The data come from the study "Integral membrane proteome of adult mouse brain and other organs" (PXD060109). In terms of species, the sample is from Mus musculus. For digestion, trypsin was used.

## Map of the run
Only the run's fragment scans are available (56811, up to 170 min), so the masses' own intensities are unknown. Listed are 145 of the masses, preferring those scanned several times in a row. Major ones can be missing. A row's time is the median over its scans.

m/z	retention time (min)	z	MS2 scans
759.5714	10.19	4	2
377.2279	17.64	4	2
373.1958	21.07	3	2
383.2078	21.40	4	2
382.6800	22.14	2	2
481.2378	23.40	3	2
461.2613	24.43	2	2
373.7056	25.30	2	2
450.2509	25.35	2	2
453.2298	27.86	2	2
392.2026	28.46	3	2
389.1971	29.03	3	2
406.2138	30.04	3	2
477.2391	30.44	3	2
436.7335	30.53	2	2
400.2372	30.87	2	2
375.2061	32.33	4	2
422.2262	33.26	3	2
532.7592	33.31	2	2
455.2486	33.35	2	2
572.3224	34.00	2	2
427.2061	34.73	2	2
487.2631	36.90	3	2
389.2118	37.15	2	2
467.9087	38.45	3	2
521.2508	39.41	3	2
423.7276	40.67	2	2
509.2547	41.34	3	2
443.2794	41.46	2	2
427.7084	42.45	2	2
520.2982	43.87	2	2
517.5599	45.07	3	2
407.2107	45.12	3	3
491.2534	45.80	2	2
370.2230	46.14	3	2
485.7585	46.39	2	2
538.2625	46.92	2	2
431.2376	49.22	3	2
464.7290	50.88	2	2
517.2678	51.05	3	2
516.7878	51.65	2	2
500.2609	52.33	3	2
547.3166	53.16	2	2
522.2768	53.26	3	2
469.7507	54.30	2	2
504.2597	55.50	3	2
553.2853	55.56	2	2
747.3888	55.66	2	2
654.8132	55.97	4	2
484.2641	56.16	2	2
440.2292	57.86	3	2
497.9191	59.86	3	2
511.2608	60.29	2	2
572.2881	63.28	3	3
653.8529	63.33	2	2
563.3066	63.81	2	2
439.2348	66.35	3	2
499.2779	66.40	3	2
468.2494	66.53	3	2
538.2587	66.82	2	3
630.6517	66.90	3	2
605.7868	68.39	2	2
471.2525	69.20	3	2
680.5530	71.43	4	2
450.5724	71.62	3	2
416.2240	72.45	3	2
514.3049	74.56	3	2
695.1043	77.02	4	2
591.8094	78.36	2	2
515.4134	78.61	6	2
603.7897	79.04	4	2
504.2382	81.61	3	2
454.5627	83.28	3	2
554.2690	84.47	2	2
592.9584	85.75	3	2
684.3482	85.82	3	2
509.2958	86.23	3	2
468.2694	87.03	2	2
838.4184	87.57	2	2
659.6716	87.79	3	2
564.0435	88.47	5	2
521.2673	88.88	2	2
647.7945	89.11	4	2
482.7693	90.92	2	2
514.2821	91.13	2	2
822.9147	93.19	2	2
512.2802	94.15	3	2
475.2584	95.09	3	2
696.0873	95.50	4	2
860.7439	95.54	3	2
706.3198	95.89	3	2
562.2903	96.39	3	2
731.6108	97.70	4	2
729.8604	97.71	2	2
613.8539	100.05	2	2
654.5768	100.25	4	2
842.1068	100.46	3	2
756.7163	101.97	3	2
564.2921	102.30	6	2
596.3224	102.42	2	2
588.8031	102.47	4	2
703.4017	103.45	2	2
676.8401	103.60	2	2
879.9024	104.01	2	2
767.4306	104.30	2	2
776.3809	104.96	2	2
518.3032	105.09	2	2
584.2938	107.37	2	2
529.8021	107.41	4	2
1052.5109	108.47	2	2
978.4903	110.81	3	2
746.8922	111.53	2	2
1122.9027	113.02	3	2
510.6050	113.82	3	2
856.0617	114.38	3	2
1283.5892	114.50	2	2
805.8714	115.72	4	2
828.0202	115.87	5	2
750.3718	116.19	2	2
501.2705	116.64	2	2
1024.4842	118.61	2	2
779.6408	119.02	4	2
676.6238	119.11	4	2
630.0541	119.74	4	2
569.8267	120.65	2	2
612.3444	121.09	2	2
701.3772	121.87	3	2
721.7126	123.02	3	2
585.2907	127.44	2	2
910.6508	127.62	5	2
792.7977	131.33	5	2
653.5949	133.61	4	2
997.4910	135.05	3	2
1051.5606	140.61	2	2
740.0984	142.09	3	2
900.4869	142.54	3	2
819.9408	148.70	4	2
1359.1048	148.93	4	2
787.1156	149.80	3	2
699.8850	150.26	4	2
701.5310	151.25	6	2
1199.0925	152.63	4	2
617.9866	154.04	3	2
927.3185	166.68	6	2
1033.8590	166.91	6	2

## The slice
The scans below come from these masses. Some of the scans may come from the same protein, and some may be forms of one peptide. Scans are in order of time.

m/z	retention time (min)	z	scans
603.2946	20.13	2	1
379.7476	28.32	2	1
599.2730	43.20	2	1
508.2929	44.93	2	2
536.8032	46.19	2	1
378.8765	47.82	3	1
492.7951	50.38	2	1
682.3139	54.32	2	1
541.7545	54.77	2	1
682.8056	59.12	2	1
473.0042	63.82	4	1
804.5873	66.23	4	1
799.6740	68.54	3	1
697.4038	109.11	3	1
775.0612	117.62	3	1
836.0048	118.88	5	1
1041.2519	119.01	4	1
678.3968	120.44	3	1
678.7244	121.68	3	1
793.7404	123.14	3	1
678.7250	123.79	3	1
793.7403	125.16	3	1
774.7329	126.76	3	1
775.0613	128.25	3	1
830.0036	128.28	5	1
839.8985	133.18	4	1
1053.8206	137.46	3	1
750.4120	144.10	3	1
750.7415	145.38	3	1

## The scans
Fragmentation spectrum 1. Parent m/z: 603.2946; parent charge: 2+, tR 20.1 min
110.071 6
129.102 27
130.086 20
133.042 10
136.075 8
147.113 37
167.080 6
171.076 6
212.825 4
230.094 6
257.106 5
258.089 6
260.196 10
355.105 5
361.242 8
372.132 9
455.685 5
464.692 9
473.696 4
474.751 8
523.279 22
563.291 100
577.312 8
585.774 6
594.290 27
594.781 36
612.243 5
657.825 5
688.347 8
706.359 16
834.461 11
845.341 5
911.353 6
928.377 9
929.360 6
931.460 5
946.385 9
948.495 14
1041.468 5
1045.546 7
Fragment ions: 147.11 is y_1+, 260.20 is y_2+, 361.24 is y_3+, 577.31 is y_5+, 706.36 is y_6+, 834.46 is y_7+, 948.50 is y_8+, 474.75 is y_8++, 1045.55 is y_9+, 523.28 is y_9++, 258.09 is b_2+, 372.13 is b_3+, 845.34 is b_7+, 946.39 is b_8+, 473.70 is b_8++, 129.10 is y_1-H2O+, 130.09 is y_1-NH3+, 688.35 is y_6-H2O+, 931.46 is y_8-NH3+, 355.11 is b_3-NH3+, 612.24 is b_5-NH3+, 928.38 is b_8-H2O+, 929.36 is b_8-NH3+, 464.69 is b_8-H2O++, 1041.47 is b_9-H2O+, 133.04 is a_1+, 230.09 is a_2+, 594.29 is parent-H2O++, 594.78 is parent-NH3++
Peptide candidates:
- C[Carbamidomethyl]PNKESETIK (confidence 99%)
From: Integrin beta-1 (Itgb1, P09055)

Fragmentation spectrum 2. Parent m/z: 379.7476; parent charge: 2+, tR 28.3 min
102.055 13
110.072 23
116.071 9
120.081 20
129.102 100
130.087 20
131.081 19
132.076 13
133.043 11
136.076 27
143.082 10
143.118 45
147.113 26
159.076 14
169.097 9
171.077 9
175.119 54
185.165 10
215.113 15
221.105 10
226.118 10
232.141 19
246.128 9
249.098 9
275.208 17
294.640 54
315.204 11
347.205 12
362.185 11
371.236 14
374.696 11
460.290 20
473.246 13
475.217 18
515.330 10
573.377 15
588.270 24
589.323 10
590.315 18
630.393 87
Fragment ions: 175.12 is y_1+, 347.21 is y_3+, 460.29 is y_4+, 573.38 is y_5+, 630.39 is y_6+, 169.10 is b_2-NH3+, 371.24 is parent-NH3++
Peptide candidates:
- KGLITAR (confidence 98%)
From: Polypeptide N-acetylgalactosaminyltransferase 3 (Galnt3, P70419) (or a close relative)

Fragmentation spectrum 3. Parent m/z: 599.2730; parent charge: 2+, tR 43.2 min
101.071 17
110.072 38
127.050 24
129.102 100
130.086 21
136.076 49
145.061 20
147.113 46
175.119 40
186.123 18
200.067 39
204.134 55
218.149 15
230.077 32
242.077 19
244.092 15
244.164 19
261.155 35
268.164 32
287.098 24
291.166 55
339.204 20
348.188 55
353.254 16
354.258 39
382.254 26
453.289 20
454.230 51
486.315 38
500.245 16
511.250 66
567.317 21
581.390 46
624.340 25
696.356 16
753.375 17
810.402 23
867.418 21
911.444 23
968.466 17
Fragment ions: 147.11 is y_1+, 204.13 is y_2+, 291.17 is y_3+, 454.23 is y_4+, 567.32 is y_5+, 696.36 is y_6+, 810.40 is y_7+, 911.44 is y_8+, 287.10 is b_2+, 129.10 is y_1-H2O+, 130.09 is y_1-NH3+, 186.12 is y_2-H2O+, 145.06 is a_1+, 136.08 is imm(Y)
Peptide candidates:
- [Carbamidomethyl]-DNTNEIYSGK (confidence 45%)
- DNTNE[Carbamidomethyl]IYSGK (confidence 15%)
- D[Carbamidomethyl]NTNEIYSGK (confidence 10%)
From: Integrin beta-1 (Itgb1, P09055), if the peptide is right

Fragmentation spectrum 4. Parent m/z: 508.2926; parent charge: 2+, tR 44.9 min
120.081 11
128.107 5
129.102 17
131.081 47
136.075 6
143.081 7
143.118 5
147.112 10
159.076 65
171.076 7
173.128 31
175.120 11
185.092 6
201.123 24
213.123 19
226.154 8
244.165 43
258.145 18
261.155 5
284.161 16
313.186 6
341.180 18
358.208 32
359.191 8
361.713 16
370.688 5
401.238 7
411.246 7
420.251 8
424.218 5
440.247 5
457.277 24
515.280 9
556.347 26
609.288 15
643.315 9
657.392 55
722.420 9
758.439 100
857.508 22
Fragment ions: 147.11 is y_1+, 244.17 is y_2+, 358.21 is y_3+, 457.28 is y_4+, 556.35 is y_5+, 657.39 is y_6+, 758.44 is y_7+, 857.51 is y_8+, 159.08 is b_2+, 258.15 is b_3+, 359.19 is b_4+, 129.10 is y_1-H2O+, 226.15 is y_2-H2O+, 440.25 is y_4-NH3+, 420.25 is y_8-H2O++, 341.18 is b_4-H2O+, 131.08 is a_2+, 173.13 is internal VT-CO, 201.12 is internal VT, 313.19 is internal VVN, 401.24 is internal VTTV
Peptide candidates:
- SAVTTVVNPK (confidence 99%)
From: Integrin beta-1 (Itgb1, P09055)

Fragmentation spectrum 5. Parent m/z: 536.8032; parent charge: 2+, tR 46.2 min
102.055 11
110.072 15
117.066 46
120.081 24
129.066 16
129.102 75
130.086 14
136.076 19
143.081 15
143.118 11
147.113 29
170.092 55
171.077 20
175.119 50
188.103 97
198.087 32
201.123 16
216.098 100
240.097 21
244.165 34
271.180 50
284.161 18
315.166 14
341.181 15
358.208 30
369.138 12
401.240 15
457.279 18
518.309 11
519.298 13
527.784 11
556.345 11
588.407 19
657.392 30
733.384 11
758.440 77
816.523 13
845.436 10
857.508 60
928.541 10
Compared with scan 4, the neutral mass is about 57.02 Da heavier. The peaks in common include scan 4's y_1+, y_2+, y_3+, y_4+, y_5+, y_6+, y_7+ and y_8+. Moved by the same mass: scan 4's b_2+ to 216.10, b_3+ to 315.17.
Fragment ions: 147.11 is y_1+, 244.17 is y_2+, 358.21 is y_3+, 457.28 is y_4+, 556.35 is y_5+, 657.39 is y_6+, 758.44 is y_7+, 857.51 is y_8+, 928.54 is y_9+, 216.10 is b_2+, 315.17 is b_3+, 129.10 is y_1-H2O+, 130.09 is y_1-NH3+, 341.18 is y_3-NH3+, 198.09 is b_2-H2O+, 117.07 is a_1+, 188.10 is a_2+, 201.12 is internal VT, 401.24 is internal VTTV
Peptide candidates:
- [Carbamidomethyl]-SAVTTVVNPK (confidence 85%)
From: Integrin beta-1 (Itgb1, P09055)

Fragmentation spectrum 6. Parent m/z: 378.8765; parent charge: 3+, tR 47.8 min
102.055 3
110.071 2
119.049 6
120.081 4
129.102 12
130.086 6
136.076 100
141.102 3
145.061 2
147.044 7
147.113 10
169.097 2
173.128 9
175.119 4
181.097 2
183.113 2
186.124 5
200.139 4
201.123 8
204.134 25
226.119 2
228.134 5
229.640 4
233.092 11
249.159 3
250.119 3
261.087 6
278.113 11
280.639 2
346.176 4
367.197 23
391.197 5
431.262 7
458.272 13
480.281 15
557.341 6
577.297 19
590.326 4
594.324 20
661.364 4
Fragment ions: 147.11 is y_1+, 431.26 is y_7++, 145.06 is b_2+, 129.10 is y_1-H2O+, 130.09 is y_1-NH3+, 102.06 is imm(E), 120.08 is imm(F)
Peptide candidates:
- SGEPQKFTLK (confidence 90%)
From: Integrin beta-1 (Itgb1, P09055)

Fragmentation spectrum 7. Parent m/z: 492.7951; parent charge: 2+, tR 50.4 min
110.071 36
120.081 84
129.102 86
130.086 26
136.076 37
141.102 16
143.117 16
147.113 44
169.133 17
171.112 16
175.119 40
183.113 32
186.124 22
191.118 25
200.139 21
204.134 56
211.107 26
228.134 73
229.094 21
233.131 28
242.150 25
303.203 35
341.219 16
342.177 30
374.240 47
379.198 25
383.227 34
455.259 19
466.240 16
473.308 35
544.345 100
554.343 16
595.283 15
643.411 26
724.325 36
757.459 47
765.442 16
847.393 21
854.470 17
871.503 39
Fragment ions: 147.11 is y_1+, 204.13 is y_2+, 303.20 is y_3+, 374.24 is y_4+, 473.31 is y_5+, 544.35 is y_6+, 643.41 is y_7+, 757.46 is y_8+, 871.50 is y_9+, 228.13 is b_2+, 342.18 is b_3+, 129.10 is y_1-H2O+, 130.09 is y_1-NH3+, 186.12 is y_2-H2O+, 854.47 is y_9-NH3+, 211.11 is b_2-NH3+, 200.14 is a_2+, 143.12 is internal VA-CO, 171.11 is internal VA, 229.09 is internal NN, 242.15 is internal AVA, 341.22 is internal VAVA
Peptide candidates:
- INNVAVAVGK (confidence 99%)
From: Integral membrane protein GPR180 (Gpr180, Q8BPS4)

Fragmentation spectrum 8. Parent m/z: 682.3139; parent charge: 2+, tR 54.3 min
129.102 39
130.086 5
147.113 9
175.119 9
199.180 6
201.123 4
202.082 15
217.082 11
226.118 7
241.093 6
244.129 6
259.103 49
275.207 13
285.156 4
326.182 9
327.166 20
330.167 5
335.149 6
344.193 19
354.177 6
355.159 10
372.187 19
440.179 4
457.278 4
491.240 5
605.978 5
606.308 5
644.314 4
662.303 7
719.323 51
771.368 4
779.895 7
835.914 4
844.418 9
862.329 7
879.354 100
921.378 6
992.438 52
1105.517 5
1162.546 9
Fragment ions: 175.12 is y_1+, 335.15 is y_2+, 491.24 is y_4+, 662.30 is y_6+, 719.32 is y_7+, 879.35 is y_8+, 440.18 is y_8++, 992.44 is y_9+, 1105.52 is y_10+, 1162.55 is y_11+, 202.08 is b_2+, 259.10 is b_3+, 372.19 is b_4+, 862.33 is y_8-NH3+, 241.09 is b_3-H2O+, 354.18 is b_4-H2O+, 355.16 is b_4-NH3+, 344.19 is a_4+, 285.16 is internal NGL
Peptide candidates:
- SNGLIC[Carbamidomethyl]GGNGVC[Carbamidomethyl]R (confidence 99%)
From: Integrin beta-1 (Itgb1, P09055)

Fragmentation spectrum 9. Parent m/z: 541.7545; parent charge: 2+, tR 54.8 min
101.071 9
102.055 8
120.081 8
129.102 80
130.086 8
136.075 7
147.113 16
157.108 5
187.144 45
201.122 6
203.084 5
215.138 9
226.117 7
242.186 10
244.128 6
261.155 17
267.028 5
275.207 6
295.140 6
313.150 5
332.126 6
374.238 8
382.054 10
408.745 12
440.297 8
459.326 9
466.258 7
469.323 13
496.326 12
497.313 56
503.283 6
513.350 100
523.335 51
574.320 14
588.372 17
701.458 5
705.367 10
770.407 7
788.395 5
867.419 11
Fragment ions: 147.11 is y_1+, 275.21 is y_2+, 459.33 is y_4+, 588.37 is y_5+, 701.46 is y_6+, 408.75 is y_7++, 466.26 is y_8++, 267.03 is b_2+, 382.05 is b_3+, 129.10 is y_1-H2O+, 130.09 is y_1-NH3+, 102.06 is imm(E)
Peptide candidates:
- C[Trioxidation]DDLEALKK (confidence 90%)
From: Integrin beta-1 (Itgb1, P09055)

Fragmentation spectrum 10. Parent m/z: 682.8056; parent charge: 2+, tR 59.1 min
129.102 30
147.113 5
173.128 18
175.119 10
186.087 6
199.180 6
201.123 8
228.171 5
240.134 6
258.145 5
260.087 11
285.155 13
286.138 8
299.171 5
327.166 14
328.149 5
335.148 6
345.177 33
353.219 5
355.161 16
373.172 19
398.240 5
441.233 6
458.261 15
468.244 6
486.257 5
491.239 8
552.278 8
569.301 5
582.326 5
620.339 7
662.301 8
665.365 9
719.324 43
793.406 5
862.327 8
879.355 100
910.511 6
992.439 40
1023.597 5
Relative to scan 8, this peptide measures about 0.98 Da heavier. The peaks in common include that scan's y_1+, y_2+, y_4+, y_6+, y_7+, y_8+ and y_9+. Moved by the same mass: that scan's b_3+ to 260.09, b_4+ to 373.17.
Fragment ions: 175.12 is y_1+, 335.15 is y_2+, 491.24 is y_4+, 662.30 is y_6+, 719.32 is y_7+, 879.36 is y_8+, 992.44 is y_9+, 260.09 is b_3+, 373.17 is b_4+, 486.26 is b_5+, 862.33 is y_8-NH3+, 355.16 is b_4-H2O+, 468.24 is b_5-H2O+, 345.18 is a_4+, 458.26 is a_5+, 286.14 is internal N[Deamidated]GL
Peptide candidates:
- SN[Deamidated]GLIC[Carbamidomethyl]GGNGVC[Carbamidomethyl]R (confidence 98%)
From: Integrin beta-1 (Itgb1, P09055)

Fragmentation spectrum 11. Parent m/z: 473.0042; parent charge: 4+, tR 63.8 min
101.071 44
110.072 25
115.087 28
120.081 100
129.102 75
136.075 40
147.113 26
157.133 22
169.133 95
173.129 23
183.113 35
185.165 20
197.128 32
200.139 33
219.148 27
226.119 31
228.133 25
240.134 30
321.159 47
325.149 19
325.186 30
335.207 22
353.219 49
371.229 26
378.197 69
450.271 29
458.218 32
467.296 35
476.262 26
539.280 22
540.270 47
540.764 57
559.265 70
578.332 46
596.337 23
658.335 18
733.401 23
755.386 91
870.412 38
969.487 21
Fragment ions: 147.11 is y_1+, 321.16 is y_2+, 458.22 is y_3+, 559.27 is y_4+, 658.34 is y_5+, 755.39 is y_6+, 378.20 is y_6++, 870.41 is y_7+, 969.49 is y_8+, 371.23 is b_3+, 596.34 is b_5+, 129.10 is y_1-H2O+, 540.27 is y_9-H2O++, 540.76 is y_9-NH3++, 240.13 is b_2-H2O+, 353.22 is b_3-H2O+, 450.27 is b_4-H2O+, 578.33 is b_5-H2O+, 169.13 is internal PV-CO, 197.13 is internal PV, 200.14 is internal VQ-CO, 226.12 is internal PQ, 228.13 is internal VQ, 325.19 is internal QPV, 467.30 is internal KLPQ, 539.28 is internal PVQVD, 101.07 is imm(Q), 110.07 is imm(H)
Peptide candidates:
- EKLPQPVQVDPVTHC[Propionamide]K (confidence 75%)
From: Integrin beta-1 (Itgb1, P09055), if the peptide is right

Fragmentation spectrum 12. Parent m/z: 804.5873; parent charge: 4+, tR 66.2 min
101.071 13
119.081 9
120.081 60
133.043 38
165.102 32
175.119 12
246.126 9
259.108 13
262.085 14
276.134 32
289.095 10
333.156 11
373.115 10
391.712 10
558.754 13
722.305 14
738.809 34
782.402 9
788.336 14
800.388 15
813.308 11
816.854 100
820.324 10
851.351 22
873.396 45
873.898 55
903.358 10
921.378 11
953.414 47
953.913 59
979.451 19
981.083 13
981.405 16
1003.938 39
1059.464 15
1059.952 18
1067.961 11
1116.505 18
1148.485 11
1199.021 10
Fragment ions: 175.12 is y_1+, 722.31 is y_5+, 851.35 is y_6+, 979.45 is y_7+, 1116.51 is y_8+, 558.75 is y_8++, 738.81 is y_11++, 788.34 is y_12++, 816.85 is y_13++, 873.40 is y_14++, 953.41 is y_15++, 1003.94 is y_16++, 1067.96 is y_17++, 276.13 is b_2+, 333.16 is b_3+, 820.32 is b_7+, 921.38 is b_8+, 1059.46 is y_17-NH3++, 259.11 is b_2-NH3+, 903.36 is b_8-H2O+, 262.09 is internal TC[Carbamidomethyl], 289.10 is internal C[Carbamidomethyl]Q, 101.07 is imm(Q), 120.08 is imm(F), 133.04 is imm(C(cam)), 873.90 is y_14++ 13C, 953.91 is y_15++ 13C
Peptide candidates:
- FQGPTC[Carbamidomethyl]ETC[Carbamidomethyl]QTC[Carbamidomethyl]LGVC[Carbamidomethyl]AEHKEC[Carbamidomethyl]VQC[Carbamidomethyl]R (confidence 99%)
From: Integrin beta-1 (Itgb1, P09055)

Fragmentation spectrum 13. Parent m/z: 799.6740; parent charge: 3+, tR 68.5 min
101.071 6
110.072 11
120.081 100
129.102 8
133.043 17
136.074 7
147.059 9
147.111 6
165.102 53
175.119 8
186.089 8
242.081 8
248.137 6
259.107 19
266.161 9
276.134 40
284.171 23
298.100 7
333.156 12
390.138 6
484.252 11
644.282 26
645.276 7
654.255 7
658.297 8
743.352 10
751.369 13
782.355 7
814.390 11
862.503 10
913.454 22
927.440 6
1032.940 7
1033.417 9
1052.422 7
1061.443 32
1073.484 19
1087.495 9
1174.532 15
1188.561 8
Fragment ions: 147.11 is y_1+, 284.17 is y_2+, 484.25 is y_4+, 644.28 is y_5+, 743.35 is y_6+, 913.45 is y_8+, 1073.48 is y_9+, 1174.53 is y_10+, 1032.94 is y_17++, 1061.44 is y_18++, 276.13 is b_2+, 333.16 is b_3+, 129.10 is y_1-H2O+, 266.16 is y_2-H2O+, 259.11 is b_2-NH3+, 248.14 is a_2+, 186.09 is internal QG, 101.07 is imm(Q), 110.07 is imm(H), 120.08 is imm(F), 133.04 is imm(C(cam))
Peptide candidates:
- FQGPTC[Carbamidomethyl]E[Methyl]TC[Carbamidomethyl]QTC[Carbamidomethyl]LGVC[Carbamidomethyl]AEHK (confidence 80%)
From: Integrin beta-1 (Itgb1, P09055), if the peptide is right

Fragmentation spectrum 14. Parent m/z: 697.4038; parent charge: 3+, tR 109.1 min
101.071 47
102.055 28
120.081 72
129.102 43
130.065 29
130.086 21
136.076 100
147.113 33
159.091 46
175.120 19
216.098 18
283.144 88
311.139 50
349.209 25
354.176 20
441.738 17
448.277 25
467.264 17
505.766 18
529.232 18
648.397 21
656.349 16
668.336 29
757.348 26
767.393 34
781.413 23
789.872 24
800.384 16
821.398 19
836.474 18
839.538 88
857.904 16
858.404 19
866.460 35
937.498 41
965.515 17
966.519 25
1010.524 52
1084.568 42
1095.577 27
Fragment ions: 147.11 is y_1+, 839.54 is y_7+, 668.34 is b_5+, 781.41 is b_6+, 441.74 is b_7++, 1010.52 is b_8+, 505.77 is b_8++, 129.10 is y_1-H2O+, 130.09 is y_1-NH3+, 175.12 is b_3-H2O++, 354.18 is internal QPQ, 467.26 is internal QIQP, 101.07 is imm(Q), 102.06 is imm(E)
Peptide candidates:
- LRPED[Carbamidomethyl]ITQIQPQQLLLK (confidence 15%)
- LRPE[Carbamidomethyl]DITQIQPQQLLLK (confidence 15%)
- [Carbamidomethyl]-LRPEDITQIQPQQLLLK (confidence 10%)
From: Integrin beta-1 (Itgb1, P09055), if the peptide is right

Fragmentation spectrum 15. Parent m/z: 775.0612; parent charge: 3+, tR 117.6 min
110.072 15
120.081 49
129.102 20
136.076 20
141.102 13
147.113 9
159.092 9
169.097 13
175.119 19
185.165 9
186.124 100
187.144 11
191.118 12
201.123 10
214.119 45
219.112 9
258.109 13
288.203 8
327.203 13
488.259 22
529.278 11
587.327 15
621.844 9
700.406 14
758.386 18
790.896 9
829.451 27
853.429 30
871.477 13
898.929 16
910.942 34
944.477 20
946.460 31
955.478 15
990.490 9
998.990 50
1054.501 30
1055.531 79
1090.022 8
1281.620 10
Fragment ions: 175.12 is y_1+, 488.26 is y_4+, 587.33 is y_5+, 700.41 is y_6+, 829.45 is y_7+, 944.48 is y_8+, 790.90 is y_13++, 898.93 is y_15++, 955.48 is y_16++, 998.99 is y_17++, 1055.53 is y_18++, 214.12 is b_2+, 327.20 is b_3+, 946.46 is y_16-H2O++, 186.12 is a_2+, 201.12 is internal LS, 120.08 is imm(F)
Peptide candidates:
- NVLSLTDRGEFFN[Deamidated]ELVGQQR (confidence 99%)
From: Integrin beta-1 (Itgb1, P09055)

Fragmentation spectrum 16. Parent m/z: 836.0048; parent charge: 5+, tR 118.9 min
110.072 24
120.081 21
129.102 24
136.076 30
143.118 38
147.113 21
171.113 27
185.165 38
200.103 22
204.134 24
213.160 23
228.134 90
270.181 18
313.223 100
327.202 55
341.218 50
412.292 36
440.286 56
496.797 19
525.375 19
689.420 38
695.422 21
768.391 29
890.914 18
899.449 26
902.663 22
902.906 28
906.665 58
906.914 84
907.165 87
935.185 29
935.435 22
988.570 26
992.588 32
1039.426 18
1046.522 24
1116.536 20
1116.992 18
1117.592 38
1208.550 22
Fragment ions: -
Peptide candidates: unknown

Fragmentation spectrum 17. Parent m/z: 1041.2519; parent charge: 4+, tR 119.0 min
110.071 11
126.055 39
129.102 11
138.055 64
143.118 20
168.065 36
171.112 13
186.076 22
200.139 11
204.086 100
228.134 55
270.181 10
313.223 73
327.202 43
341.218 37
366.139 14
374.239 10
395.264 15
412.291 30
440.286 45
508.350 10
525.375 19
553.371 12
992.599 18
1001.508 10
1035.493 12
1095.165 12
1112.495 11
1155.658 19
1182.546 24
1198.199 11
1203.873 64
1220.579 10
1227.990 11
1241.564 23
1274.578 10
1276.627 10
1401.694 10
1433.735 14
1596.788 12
Fragment ions: 374.24 is y_3+, 992.60 is y_9+, 1155.66 is y_10+, 1433.74 is y_12+, 1596.79 is y_13+, 1095.17 is y_27+++, 1203.87 is y_30+++, 1241.56 is y_31+++, 1274.58 is y_32+++, 171.11 is b_2+, 228.13 is b_3+, 341.22 is b_4+, 440.29 is b_5+, 553.37 is b_6+, 129.10 is y_1-H2O+, 143.12 is a_2+, 200.14 is a_3+, 313.22 is a_4+, 412.29 is a_5+, 525.38 is a_6+, 270.18 is internal GIV, 327.20 is internal GGIV, 110.07 is imm(H)
Peptide candidates:
- LGGIVLPNDGQC[Carbamidomethyl]HLENNVYTM[Oxidation]SHYYDYPSIAHLVQK (confidence 90%)
From: Integrin beta-1 (Itgb1, P09055)

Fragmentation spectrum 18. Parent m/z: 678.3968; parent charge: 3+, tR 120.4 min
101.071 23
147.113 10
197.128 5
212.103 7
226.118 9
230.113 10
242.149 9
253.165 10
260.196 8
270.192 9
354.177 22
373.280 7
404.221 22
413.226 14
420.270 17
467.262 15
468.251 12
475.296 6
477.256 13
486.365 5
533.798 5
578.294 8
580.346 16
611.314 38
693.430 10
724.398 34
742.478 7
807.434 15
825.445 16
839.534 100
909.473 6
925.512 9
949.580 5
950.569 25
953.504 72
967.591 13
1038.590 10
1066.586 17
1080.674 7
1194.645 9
Fragment ions: 147.11 is y_1+, 260.20 is y_2+, 373.28 is y_3+, 486.37 is y_4+, 742.48 is y_6+, 839.53 is y_7+, 420.27 is y_7++, 967.59 is y_8+, 1080.67 is y_9+, 270.19 is b_2+, 611.31 is b_5+, 724.40 is b_6+, 825.45 is b_7+, 413.23 is b_7++, 953.50 is b_8+, 477.26 is b_8++, 1066.59 is b_9+, 533.80 is b_9++, 1194.65 is b_10+, 950.57 is y_8-NH3+, 253.17 is b_2-NH3+, 807.43 is b_7-H2O+, 404.22 is b_7-H2O++, 468.25 is b_8-H2O++, 925.51 is a_8+, 1038.59 is a_9+, 212.10 is internal TQ-H2O, 226.12 is internal QP, 230.11 is internal TQ, 242.15 is internal QI, 354.18 is internal QPQ, 467.26 is internal QIQP, 580.35 is internal PQQLL, 693.43 is internal PQQLLL, 101.07 is imm(Q)
Peptide candidates:
- LRPEDITQIQPQQLLLK (confidence 99%)
From: Integrin beta-1 (Itgb1, P09055)

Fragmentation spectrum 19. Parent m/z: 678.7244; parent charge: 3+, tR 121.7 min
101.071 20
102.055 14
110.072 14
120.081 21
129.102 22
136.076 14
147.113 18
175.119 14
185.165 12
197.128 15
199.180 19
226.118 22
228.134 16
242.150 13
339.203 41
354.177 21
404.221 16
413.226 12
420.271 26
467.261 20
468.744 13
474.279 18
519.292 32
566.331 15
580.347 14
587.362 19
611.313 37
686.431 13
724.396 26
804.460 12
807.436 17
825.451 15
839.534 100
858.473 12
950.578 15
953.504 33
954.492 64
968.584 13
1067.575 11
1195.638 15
Compared with scan 18, the neutral mass is about 0.98 Da heavier. Shared peaks include scan 18's b_5+, b_6+, b_7+, b_7++, y_1+, y_7+ and y_7++. Moved by the same mass: scan 18's b_8+ to 954.49, b_9+ to 1067.58, b_10+ to 1195.64.
Fragment ions: 147.11 is y_1+, 839.53 is y_7+, 420.27 is y_7++, 611.31 is b_5+, 724.40 is b_6+, 825.45 is b_7+, 413.23 is b_7++, 954.49 is b_8+, 1067.58 is b_9+, 1195.64 is b_10+, 129.10 is y_1-H2O+, 950.58 is y_8-NH3+, 175.12 is b_3-H2O++, 807.44 is b_7-H2O+, 404.22 is b_7-H2O++, 468.74 is b_8-H2O++, 226.12 is internal QP, 242.15 is internal IQ, 339.20 is internal IQP, 354.18 is internal QPQ, 467.26 is internal IQPQ, 580.35 is internal PQQLL, 101.07 is imm(Q), 102.06 is imm(E)
Peptide candidates:
- LRPEDITQ[Deamidated]IQPQQLLLK (confidence 85%)
- LRPEDITQIQ[Deamidated]PQQLLLK (confidence 5%)
From: Integrin beta-1 (Itgb1, P09055)

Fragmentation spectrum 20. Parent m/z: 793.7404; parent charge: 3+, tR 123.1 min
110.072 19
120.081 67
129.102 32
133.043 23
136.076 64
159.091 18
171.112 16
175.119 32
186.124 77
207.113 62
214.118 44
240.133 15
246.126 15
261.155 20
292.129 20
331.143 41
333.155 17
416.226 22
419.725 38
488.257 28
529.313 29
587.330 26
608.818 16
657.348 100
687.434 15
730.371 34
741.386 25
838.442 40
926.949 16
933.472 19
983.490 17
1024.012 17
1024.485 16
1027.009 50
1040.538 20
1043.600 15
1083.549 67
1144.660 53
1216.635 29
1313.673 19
Fragment ions: 175.12 is y_1+, 488.26 is y_4+, 587.33 is y_5+, 926.95 is y_15++, 983.49 is y_16++, 1027.01 is y_17++, 1083.55 is y_18++, 214.12 is b_2+, 186.12 is a_2+, 120.08 is imm(F)
Peptide candidates:
- NVLSLTD[Carbamidomethyl]RGEFFNELVGQQR (confidence 15%)
- NVLSLTDRGE[Carbamidomethyl]FFNELVGQQR (confidence 10%)
- NVLSLTDRGEFFNE[Carbamidomethyl]LVGQQR (confidence 10%)
From: Integrin beta-1 (Itgb1, P09055), if the peptide is right

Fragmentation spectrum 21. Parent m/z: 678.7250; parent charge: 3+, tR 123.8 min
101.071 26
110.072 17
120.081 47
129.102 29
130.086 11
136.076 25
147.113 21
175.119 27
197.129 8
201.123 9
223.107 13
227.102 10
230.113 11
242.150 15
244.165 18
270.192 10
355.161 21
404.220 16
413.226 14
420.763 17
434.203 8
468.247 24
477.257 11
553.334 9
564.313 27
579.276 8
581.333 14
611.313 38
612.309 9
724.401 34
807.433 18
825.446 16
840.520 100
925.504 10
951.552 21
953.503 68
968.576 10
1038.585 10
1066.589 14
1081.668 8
Fragment ions: 147.11 is y_1+, 840.52 is y_7+, 420.76 is y_7++, 968.58 is y_8+, 1081.67 is y_9+, 270.19 is b_2+, 611.31 is b_5+, 724.40 is b_6+, 825.45 is b_7+, 413.23 is b_7++, 953.50 is b_8+, 477.26 is b_8++, 1066.59 is b_9+, 129.10 is y_1-H2O+, 130.09 is y_1-NH3+, 951.55 is y_8-NH3+, 175.12 is b_3-H2O++, 807.43 is b_7-H2O+, 404.22 is b_7-H2O++, 468.25 is b_8-H2O++, 925.50 is a_8+, 227.10 is internal PE, 230.11 is internal TQ, 242.15 is internal QI, 355.16 is internal QPQ[Deamidated], 581.33 is internal PQ[Deamidated]QLL, 101.07 is imm(Q)
Peptide candidates:
- LRPEDITQIQPQ[Deamidated]QLLLK (confidence 50%)
- LRPEDITQIQPQQ[Deamidated]LLLK (confidence 45%)
From: Integrin beta-1 (Itgb1, P09055)

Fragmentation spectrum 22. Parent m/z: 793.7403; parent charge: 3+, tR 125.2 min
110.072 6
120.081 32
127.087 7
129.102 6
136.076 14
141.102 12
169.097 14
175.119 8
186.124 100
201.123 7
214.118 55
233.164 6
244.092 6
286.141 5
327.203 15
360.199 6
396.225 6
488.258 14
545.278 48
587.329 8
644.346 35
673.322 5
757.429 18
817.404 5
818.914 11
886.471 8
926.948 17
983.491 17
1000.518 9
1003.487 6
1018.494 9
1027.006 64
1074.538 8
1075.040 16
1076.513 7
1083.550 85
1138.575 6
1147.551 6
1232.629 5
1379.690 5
Fragment ions: -
Peptide candidates: no peptide assigned

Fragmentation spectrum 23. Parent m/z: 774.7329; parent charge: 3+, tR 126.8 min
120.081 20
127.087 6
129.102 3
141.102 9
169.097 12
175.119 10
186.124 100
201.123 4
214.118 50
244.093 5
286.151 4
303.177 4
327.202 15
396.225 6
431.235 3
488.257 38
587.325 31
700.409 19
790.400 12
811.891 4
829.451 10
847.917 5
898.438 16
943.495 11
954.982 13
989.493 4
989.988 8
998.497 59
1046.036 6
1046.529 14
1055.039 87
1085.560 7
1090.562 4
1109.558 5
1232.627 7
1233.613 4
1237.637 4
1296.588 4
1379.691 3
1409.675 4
Against scan 15, this peptide measures about 0.98 Da lighter. Recurring here: scan 15's b_2+, b_3+, y_1+, y_4+, y_5+, y_6+ and y_7+. Shifted by that mass, divided by the ion's charge: that scan's y_8+ to 943.50, y_13++ to 790.40, y_15++ to 898.44, y_16++ to 954.98, y_17++ to 998.50.
Fragment ions: 175.12 is y_1+, 303.18 is y_2+, 431.24 is y_3+, 488.26 is y_4+, 587.33 is y_5+, 700.41 is y_6+, 829.45 is y_7+, 943.50 is y_8+, 1090.56 is y_9+, 1237.64 is y_10+, 790.40 is y_13++, 847.92 is y_14++, 898.44 is y_15++, 954.98 is y_16++, 998.50 is y_17++, 1055.04 is y_18++, 214.12 is b_2+, 327.20 is b_3+, 1085.56 is b_10+, 1232.63 is b_11+, 1379.69 is b_12+, 811.89 is b_14++, 286.15 is y_2-NH3+, 989.49 is y_17-H2O++, 989.99 is y_17-NH3++, 1046.04 is y_18-H2O++, 1046.53 is y_18-NH3++, 396.23 is b_4-H2O+, 186.12 is a_2+, 201.12 is internal LS, 244.09 is internal NE, 120.08 is imm(F)
Peptide candidates:
- NVLSLTDRGEFFNELVGQQR (confidence 99%)
From: Integrin beta-1 (Itgb1, P09055)

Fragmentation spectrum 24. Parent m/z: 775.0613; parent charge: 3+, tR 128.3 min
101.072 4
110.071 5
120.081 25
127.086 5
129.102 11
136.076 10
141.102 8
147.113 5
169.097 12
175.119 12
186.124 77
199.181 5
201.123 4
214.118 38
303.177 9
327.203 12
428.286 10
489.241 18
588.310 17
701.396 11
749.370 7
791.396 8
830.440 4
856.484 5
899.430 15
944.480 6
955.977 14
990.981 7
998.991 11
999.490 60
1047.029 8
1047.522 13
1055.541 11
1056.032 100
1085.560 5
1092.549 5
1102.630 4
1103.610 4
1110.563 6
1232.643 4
The same precursor as scan 15, but 11 min later. A modification may sit on another residue here, which would move the fragments between the two sites. The peaks in common include that scan's b_2+, b_3+, y_1+, y_8+, y_17++ and y_18++.
Fragment ions: 175.12 is y_1+, 303.18 is y_2+, 489.24 is y_4+, 588.31 is y_5+, 701.40 is y_6+, 830.44 is y_7+, 944.48 is y_8+, 998.99 is y_17++, 1055.54 is y_18++, 214.12 is b_2+, 327.20 is b_3+, 1085.56 is b_10+, 1232.64 is b_11+, 1047.03 is y_18-NH3++, 186.12 is a_2+, 201.12 is internal LS, 101.07 is imm(Q), 120.08 is imm(F), 1047.52 is y_18-NH3++ 13C
Peptide candidates:
- NVLSLTDRGEFFNELVGQ[Deamidated]QR (confidence 85%)
- NVLSLTDRGEFFNELVGQQ[Deamidated]R (confidence 10%)
From: Integrin beta-1 (Itgb1, P09055)

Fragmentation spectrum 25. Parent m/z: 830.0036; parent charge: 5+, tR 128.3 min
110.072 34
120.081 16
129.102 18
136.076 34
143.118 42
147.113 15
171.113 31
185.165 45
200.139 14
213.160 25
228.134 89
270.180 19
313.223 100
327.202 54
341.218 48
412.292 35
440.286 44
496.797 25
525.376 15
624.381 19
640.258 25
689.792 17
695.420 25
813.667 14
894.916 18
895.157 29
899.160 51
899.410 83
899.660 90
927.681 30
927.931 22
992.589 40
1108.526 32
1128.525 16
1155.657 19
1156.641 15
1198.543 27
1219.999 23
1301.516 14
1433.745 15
Compared with scan 17, this peptide measures about 16.00 Da lighter. The peaks in common include scan 17's b_2+, b_3+, b_4+, b_5+, y_9+, y_10+ and y_12+. Moved by the same mass, divided by the ion's charge: that scan's y_30+++ to 1198.54.
Fragment ions: 147.11 is y_1+, 624.38 is y_5+, 695.42 is y_6+, 992.59 is y_9+, 496.80 is y_9++, 1155.66 is y_10+, 1433.75 is y_12+, 1108.53 is y_18++, 1198.54 is y_30+++, 171.11 is b_2+, 228.13 is b_3+, 341.22 is b_4+, 440.29 is b_5+, 129.10 is y_1-H2O+, 143.12 is a_2+, 200.14 is a_3+, 313.22 is a_4+, 412.29 is a_5+, 185.17 is internal IV-CO, 213.16 is internal IV, 270.18 is internal GIV, 327.20 is internal GGIV, 110.07 is imm(H), 136.08 is imm(Y)
Peptide candidates:
- LGGIVLPNDGQC[Carbamidomethyl]HLENNVYTMSHYYDYPSIAHLVQK (confidence 90%)
From: Integrin beta-1 (Itgb1, P09055)

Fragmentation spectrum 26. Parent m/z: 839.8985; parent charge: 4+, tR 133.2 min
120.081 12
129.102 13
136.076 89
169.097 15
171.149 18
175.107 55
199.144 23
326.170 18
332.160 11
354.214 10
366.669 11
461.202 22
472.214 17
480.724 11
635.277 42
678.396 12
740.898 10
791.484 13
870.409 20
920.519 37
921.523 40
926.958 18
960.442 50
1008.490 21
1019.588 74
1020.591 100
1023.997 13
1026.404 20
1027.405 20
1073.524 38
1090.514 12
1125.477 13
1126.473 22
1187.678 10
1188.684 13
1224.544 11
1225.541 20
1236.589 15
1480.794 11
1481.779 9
Fragment ions: 472.21 is b_4+, 635.28 is b_5+, 366.67 is b_6++, 960.44 is b_8+, 480.72 is b_8++, 1073.52 is b_9+, 1236.59 is b_10+, 129.10 is y_1-H2O+, 326.17 is internal PID, 136.08 is imm(Y)
Peptide candidates:
- RAEDYPIDLYYLMDLSYSMKDD[Carbamidomethyl]LENVK (confidence 5%)
- RAEDYPIDLYYLMDLSYSMK[Carbamidomethyl]DDLENVK (confidence 5%)
- RAEDYPIDLYYLMDLSYSMKD[Carbamidomethyl]DLENVK (confidence 5%)
- RAEDYPIDLYYLMD[Carbamidomethyl]LSYSMKDDLENVK (confidence 5%)
From: Integrin beta-1 (Itgb1, P09055), if the peptide is right

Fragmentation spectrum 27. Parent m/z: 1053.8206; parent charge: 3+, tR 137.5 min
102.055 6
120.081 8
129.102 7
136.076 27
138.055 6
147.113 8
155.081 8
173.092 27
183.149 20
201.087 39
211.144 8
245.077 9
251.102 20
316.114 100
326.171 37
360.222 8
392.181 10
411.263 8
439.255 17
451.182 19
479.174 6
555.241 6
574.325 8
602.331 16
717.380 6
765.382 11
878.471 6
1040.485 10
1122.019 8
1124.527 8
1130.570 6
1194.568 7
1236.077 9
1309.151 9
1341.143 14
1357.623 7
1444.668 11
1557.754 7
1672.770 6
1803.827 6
Fragment ions: 147.11 is y_1+, 360.22 is y_3+, 717.38 is y_6+, 1194.57 is y_10+, 1357.62 is y_11+, 1444.67 is y_12+, 1557.75 is y_13+, 1672.77 is y_14+, 1803.83 is y_15+, 1040.49 is y_17++, 1122.02 is y_18++, 1236.08 is y_20++, 1341.14 is y_22++, 201.09 is b_2+, 316.11 is b_3+, 479.17 is b_4+, 129.10 is y_1-H2O+, 1130.57 is y_10-CH4SO+, 173.09 is a_2+, 451.18 is a_4+, 183.15 is internal PI-CO, 211.14 is internal PI, 245.08 is internal ED, 251.10 is internal SY, 326.17 is internal PID, 392.18 is internal DLY, 439.26 is internal PIDL, 765.38 is internal PIDLYY, 102.06 is imm(E), 136.08 is imm(Y)
Peptide candidates:
- AEDYPIDLYYLMDLSYSM[Oxidation]KDDLENVK (confidence 99%)
From: Integrin beta-1 (Itgb1, P09055)

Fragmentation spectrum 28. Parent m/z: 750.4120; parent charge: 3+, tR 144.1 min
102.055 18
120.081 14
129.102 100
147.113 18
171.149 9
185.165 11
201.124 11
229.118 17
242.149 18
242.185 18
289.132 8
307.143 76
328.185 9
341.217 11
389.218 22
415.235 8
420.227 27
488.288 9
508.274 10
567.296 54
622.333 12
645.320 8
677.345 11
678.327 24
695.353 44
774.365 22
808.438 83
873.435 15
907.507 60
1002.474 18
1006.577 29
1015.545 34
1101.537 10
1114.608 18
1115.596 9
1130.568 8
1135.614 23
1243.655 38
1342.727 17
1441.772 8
Fragment ions: 147.11 is y_1+, 307.14 is y_2+, 420.23 is y_3+, 567.30 is y_4+, 695.35 is y_5+, 808.44 is y_6+, 907.51 is y_7+, 1006.58 is y_8+, 1135.61 is y_9+, 242.19 is b_2+, 1015.55 is b_9+, 508.27 is b_9++, 1114.61 is b_10+, 1243.66 is b_11+, 622.33 is b_11++, 1342.73 is b_12+, 129.10 is y_1-H2O+, 289.13 is y_2-H2O+, 678.33 is y_5-NH3+, 201.12 is internal EV-CO, 229.12 is internal EV, 242.15 is internal LQ, 328.19 is internal VEV, 341.22 is internal VLQ, 389.22 is internal LQF, 415.24 is internal PLGF, 488.29 is internal VLQF, 645.32 is internal PLGFTE, 102.06 is imm(E), 120.08 is imm(F)
Peptide candidates:
- IKPLGFTEEVEVVLQFIC[Carbamidomethyl]K (confidence 99%)
From: Integrin beta-1 (Itgb1, P09055)

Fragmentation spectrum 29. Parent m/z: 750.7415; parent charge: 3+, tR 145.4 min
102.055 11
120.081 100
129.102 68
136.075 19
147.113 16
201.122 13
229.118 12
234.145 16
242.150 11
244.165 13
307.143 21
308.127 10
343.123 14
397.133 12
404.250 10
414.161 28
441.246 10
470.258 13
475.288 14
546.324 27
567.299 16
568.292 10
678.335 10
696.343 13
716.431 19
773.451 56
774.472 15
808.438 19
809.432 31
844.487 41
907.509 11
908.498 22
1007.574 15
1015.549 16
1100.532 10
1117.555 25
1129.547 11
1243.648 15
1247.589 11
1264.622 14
Against scan 28, the neutral mass is about 0.99 Da heavier. The peaks in common include that scan's b_9+, b_11+, y_1+, y_2+ and y_4+. Shifted by that mass: that scan's y_5+ to 696.34, y_6+ to 809.43, y_7+ to 908.50, y_8+ to 1007.57.
Fragment ions: 147.11 is y_1+, 307.14 is y_2+, 567.30 is y_4+, 696.34 is y_5+, 809.43 is y_6+, 908.50 is y_7+, 1007.57 is y_8+, 1015.55 is b_9+, 1243.65 is b_11+, 129.10 is y_1-H2O+, 102.06 is imm(E), 120.08 is imm(F)
Peptide candidates:
- IKPLGFTEEVEVVLQ[Deamidated]FIC[Carbamidomethyl]K (confidence 90%)
From: Integrin beta-1 (Itgb1, P09055)

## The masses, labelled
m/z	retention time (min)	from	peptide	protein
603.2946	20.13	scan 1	C[Carbamidomethyl]PNKESETIK	Itgb1
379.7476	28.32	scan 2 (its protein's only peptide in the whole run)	KGLITAR	Galnt3 (or a close relative) (rests on one peptide)
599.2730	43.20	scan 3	[Carbamidomethyl]-DNTNEIYSGK (only a guess)	Itgb1, if the peptide is right
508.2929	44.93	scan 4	SAVTTVVNPK	Itgb1
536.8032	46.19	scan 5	[Carbamidomethyl]-SAVTTVVNPK	Itgb1
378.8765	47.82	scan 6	SGEPQKFTLK	Itgb1
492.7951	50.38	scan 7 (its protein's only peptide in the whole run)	INNVAVAVGK	Gpr180 (rests on one peptide)
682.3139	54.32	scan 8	SNGLIC[Carbamidomethyl]GGNGVC[Carbamidomethyl]R	Itgb1
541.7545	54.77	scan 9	C[Trioxidation]DDLEALKK	Itgb1
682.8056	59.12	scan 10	SN[Deamidated]GLIC[Carbamidomethyl]GGNGVC[Carbamidomethyl]R	Itgb1
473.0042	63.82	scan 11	EKLPQPVQVDPVTHC[Propionamide]K (uncertain)	Itgb1, if the peptide is right
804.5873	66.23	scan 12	FQGPTC[Carbamidomethyl]ETC[Carbamidomethyl]QTC[Carbamidomethyl]LGVC[Carbamidomethyl]AEHKEC[Carbamidomethyl]VQC[Carbamidomethyl]R	Itgb1
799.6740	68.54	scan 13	FQGPTC[Carbamidomethyl]E[Methyl]TC[Carbamidomethyl]QTC[Carbamidomethyl]LGVC[Carbamidomethyl]AEHK (uncertain)	Itgb1, if the peptide is right
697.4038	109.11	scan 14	LRPED[Carbamidomethyl]ITQIQPQQLLLK (only a guess)	Itgb1, if the peptide is right
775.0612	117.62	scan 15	NVLSLTDRGEFFN[Deamidated]ELVGQQR	Itgb1
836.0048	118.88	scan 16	unknown	-
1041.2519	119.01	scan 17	LGGIVLPNDGQC[Carbamidomethyl]HLENNVYTM[Oxidation]SHYYDYPSIAHLVQK	Itgb1
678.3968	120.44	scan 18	LRPEDITQIQPQQLLLK	Itgb1
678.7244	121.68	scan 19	LRPEDITQ[Deamidated]IQPQQLLLK (site uncertain)	Itgb1
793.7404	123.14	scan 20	NVLSLTD[Carbamidomethyl]RGEFFNELVGQQR (only a guess)	Itgb1, if the peptide is right
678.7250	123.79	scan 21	LRPEDITQIQPQ[Deamidated]QLLLK (site uncertain)	Itgb1
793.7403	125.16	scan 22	unknown	-
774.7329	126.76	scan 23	NVLSLTDRGEFFNELVGQQR	Itgb1
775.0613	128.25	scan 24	NVLSLTDRGEFFNELVGQ[Deamidated]QR (site uncertain)	Itgb1
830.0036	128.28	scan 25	LGGIVLPNDGQC[Carbamidomethyl]HLENNVYTMSHYYDYPSIAHLVQK	Itgb1
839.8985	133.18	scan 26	RAEDYPIDLYYLMDLSYSMKDD[Carbamidomethyl]LENVK (only a guess)	Itgb1, if the peptide is right
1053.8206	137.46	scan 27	AEDYPIDLYYLMDLSYSM[Oxidation]KDDLENVK	Itgb1
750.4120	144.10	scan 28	IKPLGFTEEVEVVLQFIC[Carbamidomethyl]K	Itgb1
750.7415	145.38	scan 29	IKPLGFTEEVEVVLQ[Deamidated]FIC[Carbamidomethyl]K	Itgb1

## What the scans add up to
- Scans 1, 4, 5, 6, 8, 9, 10, 12, 15, 17, 18, 19, 21, 23, 24, 25, 27, 28 and 29: 11 peptides of Integrin beta-1 (Itgb1, P09055). These scans cover residues 64-72, 106-122, 125-134, 138-163, 221-240, 290-325, 435-463, 563-575, 625-650 and 785-794 of its 798 residues. Scans 3, 11, 13, 14, 20 and 26 may belong here too.